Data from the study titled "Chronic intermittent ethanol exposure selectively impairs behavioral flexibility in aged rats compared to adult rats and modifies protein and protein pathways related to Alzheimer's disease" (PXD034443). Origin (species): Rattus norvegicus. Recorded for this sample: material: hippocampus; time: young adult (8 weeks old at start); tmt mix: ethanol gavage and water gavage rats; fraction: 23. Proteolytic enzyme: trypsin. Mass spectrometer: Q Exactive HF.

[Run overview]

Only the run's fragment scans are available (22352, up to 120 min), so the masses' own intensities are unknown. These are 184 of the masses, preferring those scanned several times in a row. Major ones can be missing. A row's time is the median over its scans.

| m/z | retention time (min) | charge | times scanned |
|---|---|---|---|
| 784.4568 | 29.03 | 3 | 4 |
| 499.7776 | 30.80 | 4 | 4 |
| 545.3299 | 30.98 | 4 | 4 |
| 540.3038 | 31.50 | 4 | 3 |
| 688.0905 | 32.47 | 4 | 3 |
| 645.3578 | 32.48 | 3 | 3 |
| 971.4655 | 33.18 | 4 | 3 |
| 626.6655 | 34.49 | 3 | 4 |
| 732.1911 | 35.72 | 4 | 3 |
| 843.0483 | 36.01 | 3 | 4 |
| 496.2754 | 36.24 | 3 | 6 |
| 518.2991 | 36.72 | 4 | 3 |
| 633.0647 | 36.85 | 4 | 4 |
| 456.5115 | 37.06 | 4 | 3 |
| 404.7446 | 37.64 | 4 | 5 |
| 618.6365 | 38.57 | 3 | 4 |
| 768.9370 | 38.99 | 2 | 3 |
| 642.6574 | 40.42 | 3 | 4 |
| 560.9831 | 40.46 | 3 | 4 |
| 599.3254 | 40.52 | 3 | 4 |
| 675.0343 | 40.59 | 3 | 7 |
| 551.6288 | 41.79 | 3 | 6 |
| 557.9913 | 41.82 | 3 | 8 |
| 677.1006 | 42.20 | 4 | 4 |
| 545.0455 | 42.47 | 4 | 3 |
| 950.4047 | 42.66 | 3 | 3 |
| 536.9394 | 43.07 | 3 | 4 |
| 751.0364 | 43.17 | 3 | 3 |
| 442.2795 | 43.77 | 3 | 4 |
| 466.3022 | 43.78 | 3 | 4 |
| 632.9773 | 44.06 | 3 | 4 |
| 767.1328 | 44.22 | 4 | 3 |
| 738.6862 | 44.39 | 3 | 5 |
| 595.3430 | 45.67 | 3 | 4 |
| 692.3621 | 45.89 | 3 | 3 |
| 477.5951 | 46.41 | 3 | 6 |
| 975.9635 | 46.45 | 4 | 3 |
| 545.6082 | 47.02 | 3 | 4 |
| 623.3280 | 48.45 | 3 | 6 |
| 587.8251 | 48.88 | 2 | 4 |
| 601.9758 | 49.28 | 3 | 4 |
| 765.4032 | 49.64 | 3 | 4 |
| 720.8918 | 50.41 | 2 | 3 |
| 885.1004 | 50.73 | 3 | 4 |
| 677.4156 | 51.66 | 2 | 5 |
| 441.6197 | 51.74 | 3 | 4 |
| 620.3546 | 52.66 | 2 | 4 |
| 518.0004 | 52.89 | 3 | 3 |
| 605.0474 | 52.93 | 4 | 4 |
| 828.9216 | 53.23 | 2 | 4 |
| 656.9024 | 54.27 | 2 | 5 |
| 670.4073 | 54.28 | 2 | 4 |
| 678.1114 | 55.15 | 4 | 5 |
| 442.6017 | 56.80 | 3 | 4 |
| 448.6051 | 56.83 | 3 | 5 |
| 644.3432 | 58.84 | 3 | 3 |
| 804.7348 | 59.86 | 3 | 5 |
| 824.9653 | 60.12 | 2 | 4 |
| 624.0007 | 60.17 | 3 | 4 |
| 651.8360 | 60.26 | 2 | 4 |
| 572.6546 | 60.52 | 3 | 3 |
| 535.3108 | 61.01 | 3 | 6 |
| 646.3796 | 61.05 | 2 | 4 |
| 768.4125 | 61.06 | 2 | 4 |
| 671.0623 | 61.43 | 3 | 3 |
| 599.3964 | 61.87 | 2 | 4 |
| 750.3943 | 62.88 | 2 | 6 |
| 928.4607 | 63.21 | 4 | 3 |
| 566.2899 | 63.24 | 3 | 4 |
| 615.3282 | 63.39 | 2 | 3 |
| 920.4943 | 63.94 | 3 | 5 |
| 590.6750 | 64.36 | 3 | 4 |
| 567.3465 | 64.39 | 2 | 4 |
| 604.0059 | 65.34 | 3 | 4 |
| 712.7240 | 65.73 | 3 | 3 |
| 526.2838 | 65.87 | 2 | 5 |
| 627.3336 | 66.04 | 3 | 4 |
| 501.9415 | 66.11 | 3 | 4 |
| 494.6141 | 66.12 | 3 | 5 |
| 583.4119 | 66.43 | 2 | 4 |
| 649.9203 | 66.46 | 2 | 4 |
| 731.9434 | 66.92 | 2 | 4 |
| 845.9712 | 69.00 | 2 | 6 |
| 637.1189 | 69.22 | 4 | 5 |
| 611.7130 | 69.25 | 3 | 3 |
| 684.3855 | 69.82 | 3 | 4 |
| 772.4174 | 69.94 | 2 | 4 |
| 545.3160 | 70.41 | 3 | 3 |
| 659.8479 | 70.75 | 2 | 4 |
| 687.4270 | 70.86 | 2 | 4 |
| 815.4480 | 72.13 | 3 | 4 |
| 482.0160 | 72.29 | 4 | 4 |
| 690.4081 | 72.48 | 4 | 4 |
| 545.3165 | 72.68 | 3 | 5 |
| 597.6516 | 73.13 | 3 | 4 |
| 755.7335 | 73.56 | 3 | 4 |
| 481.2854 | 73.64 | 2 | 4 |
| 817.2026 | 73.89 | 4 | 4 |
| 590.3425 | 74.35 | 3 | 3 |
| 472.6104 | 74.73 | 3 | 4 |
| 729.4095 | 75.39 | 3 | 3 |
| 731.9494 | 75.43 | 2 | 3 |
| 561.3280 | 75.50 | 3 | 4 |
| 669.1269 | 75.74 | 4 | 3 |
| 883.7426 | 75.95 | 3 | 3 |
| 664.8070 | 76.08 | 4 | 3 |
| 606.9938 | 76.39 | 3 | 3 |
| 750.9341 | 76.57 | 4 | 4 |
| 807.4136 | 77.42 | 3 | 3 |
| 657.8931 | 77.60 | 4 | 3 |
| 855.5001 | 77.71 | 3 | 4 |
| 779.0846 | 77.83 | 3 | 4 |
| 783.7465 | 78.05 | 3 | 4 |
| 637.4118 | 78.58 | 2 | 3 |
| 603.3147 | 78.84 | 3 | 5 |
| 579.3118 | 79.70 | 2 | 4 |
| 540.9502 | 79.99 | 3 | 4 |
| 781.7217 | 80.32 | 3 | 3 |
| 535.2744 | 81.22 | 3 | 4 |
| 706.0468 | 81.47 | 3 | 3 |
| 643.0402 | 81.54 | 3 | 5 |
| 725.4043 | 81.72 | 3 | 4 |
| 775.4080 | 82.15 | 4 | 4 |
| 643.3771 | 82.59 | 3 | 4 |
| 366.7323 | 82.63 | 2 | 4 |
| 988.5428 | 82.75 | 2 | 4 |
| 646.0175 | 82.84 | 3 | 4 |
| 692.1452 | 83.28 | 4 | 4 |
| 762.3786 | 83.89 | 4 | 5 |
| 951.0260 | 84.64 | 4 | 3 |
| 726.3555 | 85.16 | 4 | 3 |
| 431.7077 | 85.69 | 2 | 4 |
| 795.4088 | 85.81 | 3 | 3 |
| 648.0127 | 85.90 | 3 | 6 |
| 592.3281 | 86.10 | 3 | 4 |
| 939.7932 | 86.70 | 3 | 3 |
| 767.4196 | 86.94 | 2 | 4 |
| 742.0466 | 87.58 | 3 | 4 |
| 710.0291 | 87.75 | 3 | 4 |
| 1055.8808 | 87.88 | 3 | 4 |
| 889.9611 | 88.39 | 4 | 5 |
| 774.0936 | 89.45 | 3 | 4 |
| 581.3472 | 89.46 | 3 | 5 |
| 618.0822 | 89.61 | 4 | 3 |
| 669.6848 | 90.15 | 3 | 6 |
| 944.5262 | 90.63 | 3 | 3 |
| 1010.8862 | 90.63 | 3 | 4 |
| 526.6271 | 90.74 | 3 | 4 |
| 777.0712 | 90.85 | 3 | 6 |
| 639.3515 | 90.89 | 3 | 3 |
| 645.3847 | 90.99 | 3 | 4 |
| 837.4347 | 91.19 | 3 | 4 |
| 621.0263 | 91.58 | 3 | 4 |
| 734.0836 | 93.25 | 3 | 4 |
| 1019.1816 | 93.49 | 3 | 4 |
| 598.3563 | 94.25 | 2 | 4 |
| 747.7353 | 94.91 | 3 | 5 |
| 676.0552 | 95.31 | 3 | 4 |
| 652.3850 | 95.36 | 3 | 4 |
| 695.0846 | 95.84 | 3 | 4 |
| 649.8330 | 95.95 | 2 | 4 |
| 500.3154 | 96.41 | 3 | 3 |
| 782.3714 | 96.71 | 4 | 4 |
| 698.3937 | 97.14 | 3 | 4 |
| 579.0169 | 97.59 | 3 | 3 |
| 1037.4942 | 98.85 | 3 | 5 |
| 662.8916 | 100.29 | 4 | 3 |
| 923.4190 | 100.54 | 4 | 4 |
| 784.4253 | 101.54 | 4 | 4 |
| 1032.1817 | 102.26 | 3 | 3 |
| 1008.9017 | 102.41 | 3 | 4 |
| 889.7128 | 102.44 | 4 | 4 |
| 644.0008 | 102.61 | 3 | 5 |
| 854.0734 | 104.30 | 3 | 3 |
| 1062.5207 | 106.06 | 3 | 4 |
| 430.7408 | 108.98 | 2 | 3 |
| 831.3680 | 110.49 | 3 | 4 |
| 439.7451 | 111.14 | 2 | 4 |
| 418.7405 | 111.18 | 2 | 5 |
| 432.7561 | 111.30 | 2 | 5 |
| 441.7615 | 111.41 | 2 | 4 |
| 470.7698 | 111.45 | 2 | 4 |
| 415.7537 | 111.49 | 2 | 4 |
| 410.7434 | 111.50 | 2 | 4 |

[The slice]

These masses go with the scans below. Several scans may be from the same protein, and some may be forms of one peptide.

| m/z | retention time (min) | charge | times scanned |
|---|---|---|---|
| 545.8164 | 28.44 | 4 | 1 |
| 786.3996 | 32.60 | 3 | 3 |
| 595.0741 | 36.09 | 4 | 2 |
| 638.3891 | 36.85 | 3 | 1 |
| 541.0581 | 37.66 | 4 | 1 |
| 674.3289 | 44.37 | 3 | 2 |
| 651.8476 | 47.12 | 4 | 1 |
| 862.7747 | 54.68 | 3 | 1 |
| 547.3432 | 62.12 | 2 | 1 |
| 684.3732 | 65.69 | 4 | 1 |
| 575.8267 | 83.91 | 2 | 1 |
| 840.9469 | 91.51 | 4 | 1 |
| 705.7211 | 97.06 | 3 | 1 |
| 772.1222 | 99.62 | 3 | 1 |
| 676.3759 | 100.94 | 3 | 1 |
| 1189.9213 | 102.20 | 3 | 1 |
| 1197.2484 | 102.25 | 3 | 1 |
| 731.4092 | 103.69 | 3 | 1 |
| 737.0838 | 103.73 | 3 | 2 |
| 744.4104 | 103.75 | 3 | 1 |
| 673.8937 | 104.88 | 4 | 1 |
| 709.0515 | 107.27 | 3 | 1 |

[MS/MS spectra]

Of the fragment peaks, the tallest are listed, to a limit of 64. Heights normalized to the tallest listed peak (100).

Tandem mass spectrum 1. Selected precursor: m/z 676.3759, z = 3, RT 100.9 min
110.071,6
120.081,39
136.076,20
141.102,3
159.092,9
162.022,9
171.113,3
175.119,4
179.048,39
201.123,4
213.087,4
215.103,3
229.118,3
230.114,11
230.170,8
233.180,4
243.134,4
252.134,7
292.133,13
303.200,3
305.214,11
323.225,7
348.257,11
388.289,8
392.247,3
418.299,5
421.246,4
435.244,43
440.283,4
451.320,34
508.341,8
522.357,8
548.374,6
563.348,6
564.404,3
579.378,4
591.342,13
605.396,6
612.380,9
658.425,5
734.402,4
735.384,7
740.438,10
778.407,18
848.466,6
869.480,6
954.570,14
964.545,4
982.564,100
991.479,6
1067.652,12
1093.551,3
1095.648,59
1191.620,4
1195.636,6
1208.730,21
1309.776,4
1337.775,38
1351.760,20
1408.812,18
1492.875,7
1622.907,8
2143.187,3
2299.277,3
Peak identities:
982.56	b6
1095.65	b7
435.24	b5^2+
179.05	y1
1337.78	b9
1208.73	b8
1408.81	b10
954.57	a6
292.13	y2
1067.65	a7
305.21	tag ion
740.44	b4
612.38	b3
1622.91	b12
110.07	H immonium
869.48	b5
418.30	b1
201.12	internal DL-28
1309.78	a9
243.13	internal EL
964.55	b6-18
215.10	internal VD
229.12	internal DL
171.11	internal AV
First choice: [TMTpro]-IGHQELILEAVDLLC[Carbamidomethyl]
Estimated confidence: secure

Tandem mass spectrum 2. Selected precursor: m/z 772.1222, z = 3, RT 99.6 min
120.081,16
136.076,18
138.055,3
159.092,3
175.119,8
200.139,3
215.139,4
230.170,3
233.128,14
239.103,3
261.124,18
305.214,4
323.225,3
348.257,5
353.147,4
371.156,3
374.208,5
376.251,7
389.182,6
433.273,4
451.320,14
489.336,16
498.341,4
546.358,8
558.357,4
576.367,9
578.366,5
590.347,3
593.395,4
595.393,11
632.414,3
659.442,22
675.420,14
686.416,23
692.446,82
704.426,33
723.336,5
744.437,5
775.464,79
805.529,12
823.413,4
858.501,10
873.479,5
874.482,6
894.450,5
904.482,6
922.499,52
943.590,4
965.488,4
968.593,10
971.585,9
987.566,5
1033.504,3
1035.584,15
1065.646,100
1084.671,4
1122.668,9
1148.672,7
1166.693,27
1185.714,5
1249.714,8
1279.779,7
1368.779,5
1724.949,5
Peak identities:
1065.65	y9
692.45	y6
775.46	b5
922.50	b6
704.43	b4
1166.69	y10
686.42	b4-18
261.12	internal PY
136.08	Y immonium
489.34	b2
1035.58	b7
233.13	internal PY-28
675.42	y6-17
805.53	y7
595.39	y5
968.59	y8
858.50	b6-64
576.37	b3
971.59	b7-64
1249.71	b9
175.12	y1
376.25	b1
1148.67	b8
1279.78	y11
904.48	b6-18
1185.71	b9-64
374.21	internal M[Oxidation]LL
348.26	a1
578.37	y5-17
305.21	tag ion
215.14	internal LT
1084.67	b8-64
558.36	b3-18
498.34	y4
First choice: [TMTpro]-ALSQAM[Oxidation]LLTPYLPPPLLR
Estimated confidence: secure

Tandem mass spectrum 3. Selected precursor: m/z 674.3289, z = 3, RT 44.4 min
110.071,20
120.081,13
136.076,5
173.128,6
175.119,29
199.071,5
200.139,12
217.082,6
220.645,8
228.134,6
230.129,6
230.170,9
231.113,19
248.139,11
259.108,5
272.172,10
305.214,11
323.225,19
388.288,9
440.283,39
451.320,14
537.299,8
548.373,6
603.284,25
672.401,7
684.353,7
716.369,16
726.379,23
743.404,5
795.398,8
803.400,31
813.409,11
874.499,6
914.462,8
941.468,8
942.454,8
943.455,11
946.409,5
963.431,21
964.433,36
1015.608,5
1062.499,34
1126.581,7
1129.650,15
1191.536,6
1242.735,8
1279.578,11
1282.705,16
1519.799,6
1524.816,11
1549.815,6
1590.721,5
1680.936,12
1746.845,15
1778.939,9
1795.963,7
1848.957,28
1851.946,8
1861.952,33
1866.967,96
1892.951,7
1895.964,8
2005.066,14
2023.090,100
Peak identities:
1062.50	y9
803.40	y7
175.12	y1
603.28	y5
726.38	b3-17
963.43	y8
716.37	y6
120.08	F immonium
813.41	b4-17
305.21	tag ion
942.45	b5-17
941.47	b5-18
1191.54	y10
946.41	y8-17
743.40	b3
136.08	Y immonium
First choice: [TMTpro]-QFYSEVC[Carbamidomethyl]SLGQQDR
Estimated confidence: secure

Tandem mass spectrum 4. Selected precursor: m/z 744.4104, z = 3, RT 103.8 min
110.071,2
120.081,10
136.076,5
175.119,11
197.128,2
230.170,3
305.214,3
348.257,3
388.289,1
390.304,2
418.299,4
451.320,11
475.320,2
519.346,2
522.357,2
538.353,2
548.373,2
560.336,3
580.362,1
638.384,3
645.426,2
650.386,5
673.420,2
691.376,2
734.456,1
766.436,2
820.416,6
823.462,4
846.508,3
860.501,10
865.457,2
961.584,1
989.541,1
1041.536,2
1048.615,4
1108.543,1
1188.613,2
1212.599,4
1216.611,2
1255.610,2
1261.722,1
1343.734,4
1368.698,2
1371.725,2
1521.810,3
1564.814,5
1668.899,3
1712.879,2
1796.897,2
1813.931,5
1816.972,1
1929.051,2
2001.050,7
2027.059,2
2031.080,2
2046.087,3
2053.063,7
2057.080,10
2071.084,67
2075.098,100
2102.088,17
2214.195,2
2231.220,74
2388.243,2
Peak identities:
2231.22	parent
175.12	y1
860.50	y7
120.08	F immonium
1813.93	y15
650.39	b3
1343.73	a9
418.30	b1
846.51	b5
305.21	tag ion
1668.90	b12
1712.88	y14
1255.61	y10-17
1368.70	y11-17
519.35	b2
390.30	a1
1796.90	y15-17
1371.73	b9
1929.05	b14
1108.54	y9-17
First choice: [TMTpro]-ITMPVIFNEPLSFLQR plus a sodium ion in place of a proton (+21.982 Da), site not determined
Estimated confidence: probable

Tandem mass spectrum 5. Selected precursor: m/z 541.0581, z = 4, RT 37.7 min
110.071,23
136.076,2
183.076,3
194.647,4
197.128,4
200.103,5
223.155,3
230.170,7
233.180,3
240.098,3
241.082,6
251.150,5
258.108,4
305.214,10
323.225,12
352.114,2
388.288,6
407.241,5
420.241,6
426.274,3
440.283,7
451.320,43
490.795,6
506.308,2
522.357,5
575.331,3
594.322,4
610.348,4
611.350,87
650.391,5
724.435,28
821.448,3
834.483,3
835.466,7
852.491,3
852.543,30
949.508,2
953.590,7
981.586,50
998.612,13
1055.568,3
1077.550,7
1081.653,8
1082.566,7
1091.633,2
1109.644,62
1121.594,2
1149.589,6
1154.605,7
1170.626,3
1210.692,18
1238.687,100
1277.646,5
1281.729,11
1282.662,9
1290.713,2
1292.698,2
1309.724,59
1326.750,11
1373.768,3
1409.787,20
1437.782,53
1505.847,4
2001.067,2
Peak identities:
1238.69	b5
611.35	y2
1109.64	b4
1309.72	b6
1437.78	b7
981.59	b3
451.32	y1
852.54	b2
724.44	y3
1409.79	a7
1210.69	a5
1281.73	a6
305.21	tag ion
1081.65	a4
953.59	a3
835.47	y4-17
420.24	b1
200.10	internal AQ
594.32	y2-17
258.11	internal EQ
834.48	y4-18
852.49	y4
240.10	internal EQ-18
1091.63	b4-18
1292.70	b6-17
First choice: [TMTpro]-N[Deamidated]K[TMTpro]EQEAQIC[Carbamidomethyl]K[TMTpro]
Estimated confidence: secure

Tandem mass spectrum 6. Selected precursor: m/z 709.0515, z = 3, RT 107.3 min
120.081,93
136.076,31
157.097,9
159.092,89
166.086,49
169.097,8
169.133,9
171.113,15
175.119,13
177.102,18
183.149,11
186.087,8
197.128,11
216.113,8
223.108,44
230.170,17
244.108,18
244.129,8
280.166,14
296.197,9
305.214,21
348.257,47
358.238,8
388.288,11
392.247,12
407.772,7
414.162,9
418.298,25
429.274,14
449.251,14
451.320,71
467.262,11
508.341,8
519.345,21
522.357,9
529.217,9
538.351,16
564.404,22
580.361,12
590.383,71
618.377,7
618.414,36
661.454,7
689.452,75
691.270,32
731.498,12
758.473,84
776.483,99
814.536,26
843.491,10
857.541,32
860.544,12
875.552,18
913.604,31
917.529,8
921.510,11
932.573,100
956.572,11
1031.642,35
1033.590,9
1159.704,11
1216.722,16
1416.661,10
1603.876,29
Peak identities:
932.57	b7
776.48	b5
120.08	F immonium
159.09	W immonium
758.47	b5-18
689.45	b4
590.38	b3
166.09	y1
223.11	y2
1031.64	b8
857.54	b6-18
1603.88	b14
418.30	b1
305.21	tag ion
519.35	b2
244.11	internal GW
875.55	b6
1216.72	b10
171.11	internal AV
1159.70	b9
157.10	internal VG
186.09	internal QG
244.13	internal SVG
216.11	internal GW-28
661.45	a4
First choice: [TMTpro]-LTAVSVGVQGSGWGWLGF
Estimated confidence: secure

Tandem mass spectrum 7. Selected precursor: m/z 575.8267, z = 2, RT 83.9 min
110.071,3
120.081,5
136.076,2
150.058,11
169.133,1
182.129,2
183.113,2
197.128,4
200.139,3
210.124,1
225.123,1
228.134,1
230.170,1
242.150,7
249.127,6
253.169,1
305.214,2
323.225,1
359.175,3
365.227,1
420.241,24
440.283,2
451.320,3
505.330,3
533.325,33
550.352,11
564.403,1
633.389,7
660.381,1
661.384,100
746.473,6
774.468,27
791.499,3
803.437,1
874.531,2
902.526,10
Peak identities:
661.38	b3
533.33	b2
774.47	b4
420.24	b1
150.06	y1
902.53	b5
633.39	a3
242.15	internal IQ
249.13	y2
746.47	a4
200.14	internal QV-28
505.33	a2
359.18	y3-18
874.53	a5
305.21	tag ion
228.13	internal QV
First choice: [TMTpro]-DIQIQVM
Estimated confidence: secure

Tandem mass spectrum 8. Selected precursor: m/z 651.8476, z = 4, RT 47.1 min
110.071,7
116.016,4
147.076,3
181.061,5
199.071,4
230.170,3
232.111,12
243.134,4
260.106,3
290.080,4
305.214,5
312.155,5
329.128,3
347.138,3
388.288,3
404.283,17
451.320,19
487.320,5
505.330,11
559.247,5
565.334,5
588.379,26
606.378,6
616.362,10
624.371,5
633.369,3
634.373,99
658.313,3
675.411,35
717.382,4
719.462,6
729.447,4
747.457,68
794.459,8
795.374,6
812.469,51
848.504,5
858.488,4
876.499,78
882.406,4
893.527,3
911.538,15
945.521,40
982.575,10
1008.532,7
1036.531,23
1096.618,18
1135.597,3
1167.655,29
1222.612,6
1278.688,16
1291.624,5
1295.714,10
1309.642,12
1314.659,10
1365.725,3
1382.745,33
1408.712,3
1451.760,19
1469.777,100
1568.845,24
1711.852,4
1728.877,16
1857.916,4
Peak identities:
1469.78	y11
634.37	b3
876.50	b5
747.46	b4
812.47	y4
675.41	y3
1382.75	y10
1167.66	y8
588.38	y2
1568.85	y12
1036.53	b6
1451.76	y11-18
451.32	y1
1096.62	y7
404.28	b1
1728.88	y13
1278.69	y9-17
911.54	y5
232.11	internal C[Carbamidomethyl]V-28
505.33	b2
616.36	b3-18
1295.71	y9
982.58	y6
794.46	y4-18
1008.53	a6
110.07	H immonium
606.38	a3
719.46	a4
848.50	a5
487.32	b2-18
305.21	tag ion
243.13	internal EL
1857.92	y14
1711.85	y13-17
858.49	b5-18
290.08	internal EC[Carbamidomethyl]
729.45	b4-18
260.11	internal C[Carbamidomethyl]V
1135.60	b7
893.53	y5-18
347.14	internal C[Carbamidomethyl]VS
329.13	internal C[Carbamidomethyl]VS-18
1365.73	y10-17
First choice: [TMTpro]-VTELEC[Carbamidomethyl]VSSQANAVHSHK[TMTpro]
Estimated confidence: secure

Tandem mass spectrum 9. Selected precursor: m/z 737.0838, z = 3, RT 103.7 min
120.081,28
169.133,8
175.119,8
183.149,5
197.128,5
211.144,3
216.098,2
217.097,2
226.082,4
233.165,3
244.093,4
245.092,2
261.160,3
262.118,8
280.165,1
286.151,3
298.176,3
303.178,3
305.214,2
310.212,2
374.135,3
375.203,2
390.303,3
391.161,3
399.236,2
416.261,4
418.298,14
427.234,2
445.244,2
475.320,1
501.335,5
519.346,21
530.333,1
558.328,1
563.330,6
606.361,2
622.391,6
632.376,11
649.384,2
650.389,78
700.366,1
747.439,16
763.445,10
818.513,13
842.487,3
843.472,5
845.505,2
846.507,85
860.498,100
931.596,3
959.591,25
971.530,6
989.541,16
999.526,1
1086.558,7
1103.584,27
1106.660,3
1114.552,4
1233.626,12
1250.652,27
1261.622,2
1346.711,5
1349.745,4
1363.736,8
Against scan 4, the neutral mass is about 21.98 Da lighter. Recurring here: that scan's b1, b2, b3, b5, y1 and y7. Shifted by that mass: scan 4's b9 to 1349.75.
Peak identities:
860.50	y7
846.51	b5
650.39	b3
120.08	F immonium
1103.58	y9
1250.65	y10
959.59	b6
519.35	b2
747.44	b4
989.54	y8
418.30	b1
818.51	a5
1233.63	y10-17
632.38	b3-18
763.45	y6
1363.74	y11
262.12	internal FN
175.12	y1
169.13	internal PV-28
1086.56	y9-17
563.33	y4
622.39	a3
971.53	y8-18
197.13	internal PV
1346.71	y11-17
501.34	b2-18
843.47	y7-17
183.15	internal PL-28
1349.75	b9
244.09	internal NE
416.26	y3
226.08	internal NE-18
391.16	internal FNE
390.30	a1
303.18	y2
931.60	a6
1106.66	b7
233.17	internal IF-28
211.14	internal PL
842.49	y7-18
298.18	internal PLS
261.16	internal IF
286.15	y2-17
399.24	y3-17
375.20	internal IFN
310.21	internal PVI
305.21	tag ion
216.10	internal NE-28
445.24	internal PLSF
280.17	internal PLS-18
558.33	internal PLSFL
700.37	internal PVIFNE
First choice: [TMTpro]-ITMPVIFNEPLSFLQR
Estimated confidence: secure

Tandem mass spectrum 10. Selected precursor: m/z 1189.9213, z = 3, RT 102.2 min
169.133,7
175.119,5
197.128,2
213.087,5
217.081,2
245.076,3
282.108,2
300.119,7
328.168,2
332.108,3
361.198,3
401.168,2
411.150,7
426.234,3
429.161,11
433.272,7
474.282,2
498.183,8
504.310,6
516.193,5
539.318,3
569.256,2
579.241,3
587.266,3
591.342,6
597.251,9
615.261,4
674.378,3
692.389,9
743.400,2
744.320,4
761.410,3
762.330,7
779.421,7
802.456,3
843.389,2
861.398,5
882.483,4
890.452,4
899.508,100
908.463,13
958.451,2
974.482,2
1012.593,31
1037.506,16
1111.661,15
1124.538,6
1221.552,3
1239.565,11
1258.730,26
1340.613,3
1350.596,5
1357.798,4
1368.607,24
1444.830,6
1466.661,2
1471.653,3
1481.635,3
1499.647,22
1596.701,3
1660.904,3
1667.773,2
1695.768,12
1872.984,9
Peak identities:
899.51	y8
1012.59	y9
1258.73	y11
1368.61	b10
1499.65	b11
1037.51	b7
1111.66	y10
908.46	b6
1695.77	b13
429.16	internal PDSE
1239.57	b9
692.39	b4
1872.98	y17
779.42	b5
433.27	b1
169.13	internal PV-28
300.12	internal PDS
1124.54	b8
504.31	b2
591.34	b3
1444.83	y13
213.09	internal PD
516.19	internal PDSES
175.12	y1
1350.60	b10-18
890.45	b6-18
615.26	internal PDSESV
882.48	y8-17
1357.80	y12
1596.70	b12
332.11	internal ESD
761.41	b5-18
361.20	y2
1481.64	b11-18
802.46	y7
674.38	b4-18
1471.65	a11
426.23	internal PGSAL
1221.55	b9-18
245.08	internal DE
1660.90	y15
539.32	internal PGSALL
1340.61	a10
197.13	internal PV
217.08	internal SE
282.11	internal PDS-18
1667.77	a13
474.28	y3
328.17	internal MPV
First choice: [TMTpro]-QASTSEESDEMPVPDSESVFVIPGSALLWR
Estimated confidence: secure

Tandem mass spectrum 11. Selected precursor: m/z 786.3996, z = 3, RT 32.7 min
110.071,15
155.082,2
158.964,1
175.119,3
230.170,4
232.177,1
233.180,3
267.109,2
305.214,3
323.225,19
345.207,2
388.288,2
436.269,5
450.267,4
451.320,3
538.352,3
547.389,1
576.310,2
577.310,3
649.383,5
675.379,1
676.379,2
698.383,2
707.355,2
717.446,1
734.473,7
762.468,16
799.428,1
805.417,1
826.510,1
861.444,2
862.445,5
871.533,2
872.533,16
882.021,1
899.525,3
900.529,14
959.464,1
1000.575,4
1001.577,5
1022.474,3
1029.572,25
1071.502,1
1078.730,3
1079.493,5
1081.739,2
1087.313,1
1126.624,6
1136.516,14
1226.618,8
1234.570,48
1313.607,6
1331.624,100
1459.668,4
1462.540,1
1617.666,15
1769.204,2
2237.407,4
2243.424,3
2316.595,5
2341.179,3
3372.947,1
Peak identities:
762.47	b5
110.07	H immonium
734.47	a5
649.38	b4
450.27	b6^2+
899.53	b6
305.21	tag ion
175.12	y1
861.44	y8
576.31	y5
871.53	a6
675.38	y6
First choice: [TMTpro]-LSSGLHEPPGGC[Carbamidomethyl]GEVNSLSR
Estimated confidence: probable

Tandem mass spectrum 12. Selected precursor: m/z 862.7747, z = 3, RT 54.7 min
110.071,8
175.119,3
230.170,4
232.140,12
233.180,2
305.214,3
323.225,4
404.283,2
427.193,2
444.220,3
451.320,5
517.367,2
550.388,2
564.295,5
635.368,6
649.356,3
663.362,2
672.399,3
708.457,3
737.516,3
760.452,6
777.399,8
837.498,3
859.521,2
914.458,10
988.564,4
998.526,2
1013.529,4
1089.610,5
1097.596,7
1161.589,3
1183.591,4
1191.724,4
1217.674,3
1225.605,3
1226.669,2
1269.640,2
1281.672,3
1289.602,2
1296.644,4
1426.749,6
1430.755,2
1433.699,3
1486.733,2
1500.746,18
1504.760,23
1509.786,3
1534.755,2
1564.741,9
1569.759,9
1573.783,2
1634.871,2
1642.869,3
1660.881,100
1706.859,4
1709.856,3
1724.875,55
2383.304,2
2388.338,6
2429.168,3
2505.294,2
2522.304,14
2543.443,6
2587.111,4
Peak identities:
914.46	y8
777.40	y7
110.07	H immonium
760.45	b5
1426.75	b11
1089.61	b8
988.56	b7
1013.53	y9
1296.64	y12-64
1509.79	b12-64
1433.70	y13-64
305.21	tag ion
1225.61	y11-64
175.12	y1
649.36	b10^2+
404.28	b1
859.52	b6
1226.67	b9
1573.78	b12
1534.76	y14-64
517.37	b2
1289.60	y11
First choice: [TMTpro]-VLAGDVETHAEM[Oxidation]VHGAFQAQR
Estimated confidence: secure

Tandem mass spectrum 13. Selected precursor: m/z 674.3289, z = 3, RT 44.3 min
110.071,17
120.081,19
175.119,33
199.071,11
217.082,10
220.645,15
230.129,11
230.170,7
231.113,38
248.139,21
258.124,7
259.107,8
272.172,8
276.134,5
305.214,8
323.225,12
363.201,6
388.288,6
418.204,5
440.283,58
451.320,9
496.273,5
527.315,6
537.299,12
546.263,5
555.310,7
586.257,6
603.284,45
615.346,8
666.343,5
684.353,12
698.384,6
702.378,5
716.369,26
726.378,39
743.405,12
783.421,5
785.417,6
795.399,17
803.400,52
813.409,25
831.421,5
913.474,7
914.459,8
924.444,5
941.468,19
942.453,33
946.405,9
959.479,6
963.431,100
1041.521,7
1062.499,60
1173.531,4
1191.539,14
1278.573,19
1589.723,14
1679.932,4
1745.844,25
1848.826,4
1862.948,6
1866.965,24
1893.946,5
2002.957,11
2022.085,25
The same precursor as scan 3 and at about the same time. The peaks in common include scan 3's b3, y1, y5, y6, y7, y8, y9 and y10.
Peak identities:
963.43	y8
1062.50	y9
803.40	y7
603.28	y5
726.38	b3-17
942.45	b5-17
175.12	y1
716.37	y6
813.41	b4-17
1278.57	y11
120.08	F immonium
941.47	b5-18
1191.54	y10
743.41	b3
199.07	internal SE-18
217.08	internal SE
946.41	y8-17
305.21	tag ion
1041.52	b6-17
959.48	b5
586.26	y5-17
418.20	y3
546.26	y4
1173.53	y10-18
First choice: [TMTpro]-QFYSEVC[Carbamidomethyl]SLGQQDR
Estimated confidence: secure

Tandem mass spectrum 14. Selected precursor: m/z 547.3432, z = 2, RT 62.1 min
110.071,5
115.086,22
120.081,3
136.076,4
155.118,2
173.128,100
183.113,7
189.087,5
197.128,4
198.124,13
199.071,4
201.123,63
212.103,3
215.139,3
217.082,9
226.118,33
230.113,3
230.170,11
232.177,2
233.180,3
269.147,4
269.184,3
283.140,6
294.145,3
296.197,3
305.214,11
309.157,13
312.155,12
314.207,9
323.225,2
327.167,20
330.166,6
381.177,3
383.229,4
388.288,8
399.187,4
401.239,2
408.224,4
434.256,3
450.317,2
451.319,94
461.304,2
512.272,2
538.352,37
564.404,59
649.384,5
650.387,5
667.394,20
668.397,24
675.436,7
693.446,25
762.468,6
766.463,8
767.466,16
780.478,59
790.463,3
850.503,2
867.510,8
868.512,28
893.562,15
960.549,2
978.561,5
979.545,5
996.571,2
Peak identities:
173.13	a2
451.32	y1
201.12	b2
780.48	y4
564.40	y2
693.45	y3
893.56	y5
312.16	internal LSE-18
305.21	tag ion
217.08	internal SE
314.21	b3
675.44	y3-18
183.11	b2-18
330.17	internal LSE
762.47	y4-18
189.09	internal SE-28
199.07	internal SE-18
383.23	b4-18
296.20	b3-18
512.27	b5-18
401.24	b4
First choice: SLLSELK[TMTpro]
Estimated confidence: probable

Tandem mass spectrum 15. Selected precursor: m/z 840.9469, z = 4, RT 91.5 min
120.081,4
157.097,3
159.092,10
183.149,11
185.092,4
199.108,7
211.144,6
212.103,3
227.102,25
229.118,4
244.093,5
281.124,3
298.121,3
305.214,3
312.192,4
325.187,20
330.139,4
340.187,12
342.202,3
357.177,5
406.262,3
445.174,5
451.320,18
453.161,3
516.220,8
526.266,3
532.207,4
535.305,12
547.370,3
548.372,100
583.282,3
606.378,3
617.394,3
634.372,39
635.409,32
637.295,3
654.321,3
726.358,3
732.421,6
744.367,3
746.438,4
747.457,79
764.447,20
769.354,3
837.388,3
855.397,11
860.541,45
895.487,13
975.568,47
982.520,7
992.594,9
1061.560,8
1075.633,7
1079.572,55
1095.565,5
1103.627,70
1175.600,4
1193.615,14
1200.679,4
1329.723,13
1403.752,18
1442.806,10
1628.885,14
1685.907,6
Peak identities:
548.37	y2
747.46	b4
1103.63	b7
1079.57	y7
975.57	b6
860.54	b5
634.37	b3
635.41	y3
227.10	internal PE
764.45	y4
325.19	internal PIN
1403.75	y10
451.32	y1
1193.62	y8
1628.89	b11
1329.72	b9
895.49	y5
340.19	internal PEI
535.31	b2
183.15	internal PI-28
1442.81	b10
159.09	W immonium
1061.56	y7-18
982.52	y6
199.11	internal PE-28
1075.63	a7
1685.91	b12
211.14	internal PI
445.17	internal PSME
244.09	internal DQ
357.18	internal LDQ
1175.60	y8-18
746.44	y4-18
330.14	internal GSGQ
532.21	internal PSMES
185.09	internal PS
1200.68	b8
229.12	internal EV
342.20	internal EVL
212.10	internal NP
305.21	tag ion
406.26	b1
157.10	internal PS-28
526.27	internal PEIW
606.38	a3
617.39	y3-18
First choice: [TMTpro]-TEVLLDQPEIWGSGQPINPSMESPK[TMTpro]
Estimated confidence: secure

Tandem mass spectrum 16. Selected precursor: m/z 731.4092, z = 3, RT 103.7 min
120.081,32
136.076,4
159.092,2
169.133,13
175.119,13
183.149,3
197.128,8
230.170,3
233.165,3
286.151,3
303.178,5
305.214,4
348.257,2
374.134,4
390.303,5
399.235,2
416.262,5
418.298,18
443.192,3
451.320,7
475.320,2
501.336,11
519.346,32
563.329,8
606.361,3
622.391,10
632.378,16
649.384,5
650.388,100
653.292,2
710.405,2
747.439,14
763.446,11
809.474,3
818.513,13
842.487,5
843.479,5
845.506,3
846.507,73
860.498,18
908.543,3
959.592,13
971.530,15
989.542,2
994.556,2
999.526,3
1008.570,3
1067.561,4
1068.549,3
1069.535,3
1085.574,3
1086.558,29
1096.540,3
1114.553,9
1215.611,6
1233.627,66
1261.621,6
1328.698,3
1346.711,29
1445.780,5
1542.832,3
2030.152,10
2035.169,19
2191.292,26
Relative to scan 9, this peptide measures about 17.02 Da lighter. Recurring here: scan 9's b6, y1, y2, y3, y4, y6, y7 and y8. Shifted by that mass: that scan's y9 to 1086.56, y10 to 1233.63, y11 to 1346.71.
Peak identities:
650.39	b3
846.51	b5
1233.63	y10
120.08	F immonium
519.35	b2
1346.71	y11
1086.56	y9
418.30	b1
860.50	y7
632.38	b3-18
971.53	y8-18
747.44	b4
169.13	internal PV-28
175.12	y1
959.59	b6
818.51	a5
763.45	y6
501.34	b2-18
622.39	a3
563.33	y4
197.13	internal PV
1215.61	y10-18
1445.78	y12
416.26	y3
390.30	a1
843.48	y7-17
303.18	y2
842.49	y7-18
374.13	internal FN[Ammonia-loss]E
305.21	tag ion
286.15	y2-17
1069.54	y9-17
1328.70	y11-18
1068.55	y9-18
989.54	y8
399.24	y3-17
First choice: [TMTpro]-ITMPVIFN[Ammonia-loss]EPLSFLQR
Estimated confidence: favoured

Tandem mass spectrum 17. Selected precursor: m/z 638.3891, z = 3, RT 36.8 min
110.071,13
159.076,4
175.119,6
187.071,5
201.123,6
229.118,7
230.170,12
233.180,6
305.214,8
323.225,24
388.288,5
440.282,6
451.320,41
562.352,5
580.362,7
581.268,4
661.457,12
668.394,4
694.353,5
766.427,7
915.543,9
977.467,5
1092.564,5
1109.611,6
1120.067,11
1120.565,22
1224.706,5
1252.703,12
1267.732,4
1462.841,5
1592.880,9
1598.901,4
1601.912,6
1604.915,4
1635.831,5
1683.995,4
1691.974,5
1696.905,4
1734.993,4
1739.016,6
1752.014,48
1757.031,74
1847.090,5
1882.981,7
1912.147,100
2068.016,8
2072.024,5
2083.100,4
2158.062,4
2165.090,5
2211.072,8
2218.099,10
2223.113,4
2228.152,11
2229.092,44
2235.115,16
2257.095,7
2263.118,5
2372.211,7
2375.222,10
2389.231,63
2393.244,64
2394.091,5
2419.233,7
Peak identities:
451.32	y1
661.46	y3
1252.70	b5
305.21	tag ion
1462.84	b7
1224.71	a5
First choice: [TMTpro]-EEEK[TMTpro]QPLK[TMTpro]
Estimated confidence: favoured

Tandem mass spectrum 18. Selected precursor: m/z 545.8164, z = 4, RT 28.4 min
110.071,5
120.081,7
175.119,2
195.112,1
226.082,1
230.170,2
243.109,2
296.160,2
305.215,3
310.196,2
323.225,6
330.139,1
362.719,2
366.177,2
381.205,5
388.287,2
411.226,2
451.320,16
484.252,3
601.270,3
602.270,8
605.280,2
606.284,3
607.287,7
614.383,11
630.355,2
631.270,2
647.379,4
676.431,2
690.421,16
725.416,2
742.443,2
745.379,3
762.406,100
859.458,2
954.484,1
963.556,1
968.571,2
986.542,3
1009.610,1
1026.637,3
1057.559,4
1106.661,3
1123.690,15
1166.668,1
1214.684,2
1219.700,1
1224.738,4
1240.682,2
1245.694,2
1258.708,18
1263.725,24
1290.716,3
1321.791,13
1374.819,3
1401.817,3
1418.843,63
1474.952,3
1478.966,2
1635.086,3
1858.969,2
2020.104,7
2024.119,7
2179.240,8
Peak identities:
762.41	b4
1418.84	y10
451.32	y1
1123.69	y7
1321.79	y9
1057.56	b7
647.38	b3
1224.74	y8
1401.82	y10-17
745.38	b4-17
1106.66	y7-17
305.22	tag ion
1026.64	y6
296.16	internal PPT
676.43	y3
859.46	b5
630.36	b3-17
1009.61	y6-17
195.11	internal PP
First choice: [TMTpro]-RGEDPPTPPPRPQK[TMTpro]
Estimated confidence: secure

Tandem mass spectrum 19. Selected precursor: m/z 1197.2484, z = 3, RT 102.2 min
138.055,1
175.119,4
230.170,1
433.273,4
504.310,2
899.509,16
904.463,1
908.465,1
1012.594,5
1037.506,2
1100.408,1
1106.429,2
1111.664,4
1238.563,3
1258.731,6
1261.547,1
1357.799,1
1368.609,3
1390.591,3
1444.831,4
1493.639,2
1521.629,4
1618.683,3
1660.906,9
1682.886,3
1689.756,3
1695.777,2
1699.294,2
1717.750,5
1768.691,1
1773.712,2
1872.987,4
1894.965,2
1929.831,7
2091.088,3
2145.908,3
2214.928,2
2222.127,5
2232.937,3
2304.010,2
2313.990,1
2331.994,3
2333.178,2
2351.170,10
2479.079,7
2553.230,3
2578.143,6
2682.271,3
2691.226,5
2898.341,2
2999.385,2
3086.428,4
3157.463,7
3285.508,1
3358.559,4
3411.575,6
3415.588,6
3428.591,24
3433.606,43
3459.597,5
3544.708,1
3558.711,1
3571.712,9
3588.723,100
Against scan 10, the neutral mass is about 21.98 Da heavier. The peaks in common include that scan's y8, y9, y10, y11, y12, y13, y15 and y17. Moved by the same mass: scan 10's b9 to 1261.55, b10 to 1390.59, b11 to 1521.63, b12 to 1618.68, b13 to 1717.75.
Peak identities:
899.51	y8
1660.91	y15
2479.08	b20
1929.83	b15
3157.46	y29
1258.73	y11
2578.14	b21
1012.59	y9
2691.23	b22
1717.75	b13
3086.43	y28
433.27	b1
1872.99	y17
1521.63	b11
1444.83	y13
1111.66	y10
175.12	y1
1689.76	a13
2331.99	b19
2553.23	y23
1390.59	b10
2232.94	b18
1618.68	b12
2682.27	y24
2145.91	b17
2898.34	y26
1037.51	b7
504.31	b2
2999.39	y27
2304.01	a19
2214.93	b18-18
1493.64	a11
908.47	b6
1261.55	b9
1357.80	y12
2313.99	b19-18
First choice: [TMTpro]-QASTSEESDEMPVPDSESVFVIPGSALLWR with a sodium ion in place of a proton (+21.982 Da) (unlocalised)
Estimated confidence: probable

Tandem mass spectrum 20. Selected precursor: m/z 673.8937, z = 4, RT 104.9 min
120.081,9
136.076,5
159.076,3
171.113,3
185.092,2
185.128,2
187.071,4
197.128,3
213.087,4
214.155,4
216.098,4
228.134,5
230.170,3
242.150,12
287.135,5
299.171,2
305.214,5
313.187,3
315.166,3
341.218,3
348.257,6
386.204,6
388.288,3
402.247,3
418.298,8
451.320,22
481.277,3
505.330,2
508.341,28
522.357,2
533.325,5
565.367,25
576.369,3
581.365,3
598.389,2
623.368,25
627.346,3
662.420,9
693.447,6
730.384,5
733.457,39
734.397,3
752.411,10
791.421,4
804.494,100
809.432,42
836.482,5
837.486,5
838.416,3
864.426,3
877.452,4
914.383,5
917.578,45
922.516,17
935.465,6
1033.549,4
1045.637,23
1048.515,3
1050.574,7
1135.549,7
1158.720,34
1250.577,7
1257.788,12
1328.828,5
Peak identities:
804.49	b5
917.58	b6
809.43	y5
733.46	b4
1158.72	b8
508.34	y2
565.37	b2
623.37	y3
1045.64	b7
451.32	y1
922.52	y6
242.15	internal LQ
1257.79	b9
752.41	y4
662.42	b3
120.08	F immonium
418.30	b1
1050.57	y7
228.13	internal VQ
305.21	tag ion
287.14	internal ASGA
1328.83	b10
1033.55	y7-17
791.42	y5-18
187.07	internal GE
216.10	internal ASG
214.16	internal LQ-28
315.17	internal VASG
481.28	internal PAALQ
159.08	internal AS
734.40	y4-18
341.22	internal QLV
313.19	internal ALQ
171.11	internal VA
185.13	internal AL
299.17	internal AVQ
First choice: [TMTpro]-IFPAALQLVASGAVQLGEDGK[TMTpro]
Estimated confidence: secure

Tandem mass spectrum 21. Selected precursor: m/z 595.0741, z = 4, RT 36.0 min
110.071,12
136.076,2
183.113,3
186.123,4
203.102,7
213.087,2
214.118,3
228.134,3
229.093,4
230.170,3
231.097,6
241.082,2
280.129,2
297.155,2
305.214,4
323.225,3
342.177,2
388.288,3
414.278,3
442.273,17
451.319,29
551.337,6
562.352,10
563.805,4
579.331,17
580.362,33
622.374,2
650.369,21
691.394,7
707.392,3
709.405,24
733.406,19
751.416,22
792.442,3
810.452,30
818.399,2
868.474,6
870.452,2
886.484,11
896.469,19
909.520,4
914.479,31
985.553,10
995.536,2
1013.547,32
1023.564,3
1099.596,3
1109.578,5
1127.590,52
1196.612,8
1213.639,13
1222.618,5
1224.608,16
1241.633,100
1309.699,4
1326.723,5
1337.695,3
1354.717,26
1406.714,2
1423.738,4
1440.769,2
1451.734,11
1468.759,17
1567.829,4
Peak identities:
1241.63	b8
1127.59	b7
580.36	y2
1013.55	b6
914.48	b5
810.45	y4
451.32	y1
1354.72	b9
709.41	y3
751.42	b4
650.37	b3
896.47	b5-18
733.41	b4-18
442.27	b1
579.33	b2
1468.76	b10
1224.61	b8-17
1213.64	a8
110.07	H immonium
1451.73	b10-17
886.48	a5
985.55	a6
562.35	y2-18
203.10	internal TE-28
691.39	y3-18
231.10	internal TE
551.34	a2
1326.72	a9
1109.58	b7-18
909.52	y5
305.21	tag ion
186.12	internal VN-28
229.09	internal NN
1567.83	b11
1099.60	a7
214.12	internal VN
414.28	a1
228.13	internal NL
1023.56	y6
792.44	y4-18
1337.70	b9-17
342.18	internal NNL
622.37	a3
136.08	Y immonium
213.09	internal TE-18
995.54	b6-18
1440.77	a10
First choice: [TMTpro]-HHATYVNNLNVTEEK[TMTpro]
Estimated confidence: secure

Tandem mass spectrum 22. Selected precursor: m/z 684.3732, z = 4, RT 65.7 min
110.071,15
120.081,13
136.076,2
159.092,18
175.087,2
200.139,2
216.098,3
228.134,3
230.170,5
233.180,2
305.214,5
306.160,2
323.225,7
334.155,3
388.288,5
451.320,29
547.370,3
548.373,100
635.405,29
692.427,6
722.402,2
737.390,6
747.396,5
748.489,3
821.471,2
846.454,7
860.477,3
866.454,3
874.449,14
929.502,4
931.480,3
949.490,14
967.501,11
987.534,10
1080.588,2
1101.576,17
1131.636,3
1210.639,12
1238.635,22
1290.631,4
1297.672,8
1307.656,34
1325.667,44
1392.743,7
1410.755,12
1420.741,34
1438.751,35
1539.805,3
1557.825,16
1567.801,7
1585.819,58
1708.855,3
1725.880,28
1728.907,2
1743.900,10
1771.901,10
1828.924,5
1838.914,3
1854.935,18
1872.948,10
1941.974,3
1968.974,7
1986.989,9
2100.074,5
Peak identities:
548.37	y2
1585.82	b12
1325.67	b10
1438.75	b11
1420.74	b11-18
1307.66	b10-18
451.32	y1
635.41	y3
1238.64	b9
159.09	W immonium
1854.94	b14-18
1101.58	b8
1557.83	a12
110.07	H immonium
874.45	b6
120.08	F immonium
1410.76	a11
1210.64	a9
1771.90	b13
1743.90	a13
1872.95	b14
987.53	b7
1986.99	b15
1297.67	a10
846.45	a6
1567.80	b12-18
1968.97	b15-18
737.39	b5
305.21	tag ion
2100.07	b16
216.10	internal TN
748.49	y4
334.16	internal FW
228.13	internal IN
306.16	internal FW-28
200.14	internal IN-28
First choice: [TMTpro]-FNGGGHINHSIFWTNLSPK[TMTpro]
Estimated confidence: secure
Probably co-isolated: [TMTpro]-EAGAGGLSIAVEGPSK[TMTpro]/3 at m/z 684.39, with y4 692.43, b6 747.40, y5 821.47, b7 860.48, b10 1131.64

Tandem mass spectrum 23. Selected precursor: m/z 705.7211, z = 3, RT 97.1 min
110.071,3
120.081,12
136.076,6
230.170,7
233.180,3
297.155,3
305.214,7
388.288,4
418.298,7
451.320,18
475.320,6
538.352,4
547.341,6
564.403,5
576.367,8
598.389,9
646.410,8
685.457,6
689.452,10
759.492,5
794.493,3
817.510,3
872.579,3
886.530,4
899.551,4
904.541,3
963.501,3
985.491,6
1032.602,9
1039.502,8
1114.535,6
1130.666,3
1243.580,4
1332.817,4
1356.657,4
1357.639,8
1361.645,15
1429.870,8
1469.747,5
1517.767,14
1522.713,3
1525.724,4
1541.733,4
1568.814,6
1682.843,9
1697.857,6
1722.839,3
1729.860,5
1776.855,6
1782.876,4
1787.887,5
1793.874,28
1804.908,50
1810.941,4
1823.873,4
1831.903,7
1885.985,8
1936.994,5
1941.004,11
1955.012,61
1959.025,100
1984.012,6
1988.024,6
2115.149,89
Peak identities: nothing assigned
First choice: unknown

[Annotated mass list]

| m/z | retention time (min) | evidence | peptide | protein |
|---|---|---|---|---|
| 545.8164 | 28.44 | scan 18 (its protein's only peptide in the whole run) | [TMTpro]-RGEDPPTPPPRPQK[TMTpro] | Reps2 (rests on one peptide) |
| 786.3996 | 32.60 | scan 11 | [TMTpro]-LSSGLHEPPGGC[Carbamidomethyl]GEVNSLSR | Cap2 |
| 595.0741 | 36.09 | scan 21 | [TMTpro]-HHATYVNNLNVTEEK[TMTpro] | Sod2 |
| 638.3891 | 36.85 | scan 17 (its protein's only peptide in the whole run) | [TMTpro]-EEEK[TMTpro]QPLK[TMTpro] (uncertain) | Sgsm3, if the peptide is right (rests on one peptide) |
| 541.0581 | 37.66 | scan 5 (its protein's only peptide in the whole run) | [TMTpro]-N[Deamidated]K[TMTpro]EQEAQIC[Carbamidomethyl]K[TMTpro] | Gjc3 (rests on one peptide) |
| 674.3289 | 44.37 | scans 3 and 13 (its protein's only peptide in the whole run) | [TMTpro]-QFYSEVC[Carbamidomethyl]SLGQQDR | Pgs1 (rests on one peptide) |
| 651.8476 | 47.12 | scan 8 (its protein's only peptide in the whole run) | [TMTpro]-VTELEC[Carbamidomethyl]VSSQANAVHSHK[TMTpro] | Homer1 (rests on one peptide) |
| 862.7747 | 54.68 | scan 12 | [TMTpro]-VLAGDVETHAEM[Oxidation]VHGAFQAQR | Cap2 |
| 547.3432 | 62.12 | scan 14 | SLLSELK[TMTpro] | Xpnpep1 (or a close relative) |
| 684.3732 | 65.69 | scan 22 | [TMTpro]-FNGGGHINHSIFWTNLSPK[TMTpro] | Sod2 |
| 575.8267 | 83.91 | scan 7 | [TMTpro]-DIQIQVM | Cap2 |
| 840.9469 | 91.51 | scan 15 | [TMTpro]-TEVLLDQPEIWGSGQPINPSMESPK[TMTpro] | Sgip1 |
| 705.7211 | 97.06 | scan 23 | unknown | - |
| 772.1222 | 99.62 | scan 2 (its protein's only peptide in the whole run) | [TMTpro]-ALSQAM[Oxidation]LLTPYLPPPLLR | Letmd1 (rests on one peptide) |
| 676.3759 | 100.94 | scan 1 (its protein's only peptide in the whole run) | [TMTpro]-IGHQELILEAVDLLC[Carbamidomethyl] | Cnksr2 (rests on one peptide) |
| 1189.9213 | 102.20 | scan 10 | [TMTpro]-QASTSEESDEMPVPDSESVFVIPGSALLWR | Osbpl1a |
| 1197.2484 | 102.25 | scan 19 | [TMTpro]-QASTSEESDEMPVPDSESVFVIPGSALLWR with a sodium ion in place of a proton (+21.982 Da) (unlocalised) | Osbpl1a |
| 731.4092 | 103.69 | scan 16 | [TMTpro]-ITMPVIFN[Ammonia-loss]EPLSFLQR (uncertain) | Osbpl1a, if the peptide is right |
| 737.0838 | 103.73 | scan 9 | [TMTpro]-ITMPVIFNEPLSFLQR | Osbpl1a |
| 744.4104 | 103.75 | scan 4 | [TMTpro]-ITMPVIFNEPLSFLQR with a sodium ion in place of a proton (+21.982 Da) (unlocalised) | Osbpl1a |
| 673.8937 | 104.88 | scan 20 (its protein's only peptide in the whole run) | [TMTpro]-IFPAALQLVASGAVQLGEDGK[TMTpro] | Gart (rests on one peptide) |
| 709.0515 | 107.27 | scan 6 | [TMTpro]-LTAVSVGVQGSGWGWLGF | Sod2 |

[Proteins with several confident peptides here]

- Scans 4, 9, 10 and 19: 2 peptides of Oxysterol-binding protein-related protein 1 (Osbpl1a, Q8K4M9). These scans cover residues 564-579 and 806-835 of its 950 residues. Scan 16 may belong here too.
- Scans 6, 21 and 22: 3 peptides of Superoxide dismutase [Mn], mitochondrial (Sod2, P07895). These scans cover residues 54-68, 90-108 and 135-152 of its 222 residues.
- Scans 7, 11 and 12: 3 peptides of Adenylyl cyclase-associated protein 2 (Cap2, P52481). These scans cover residues 21-40, 67-87 and 399-405 of its 477 residues.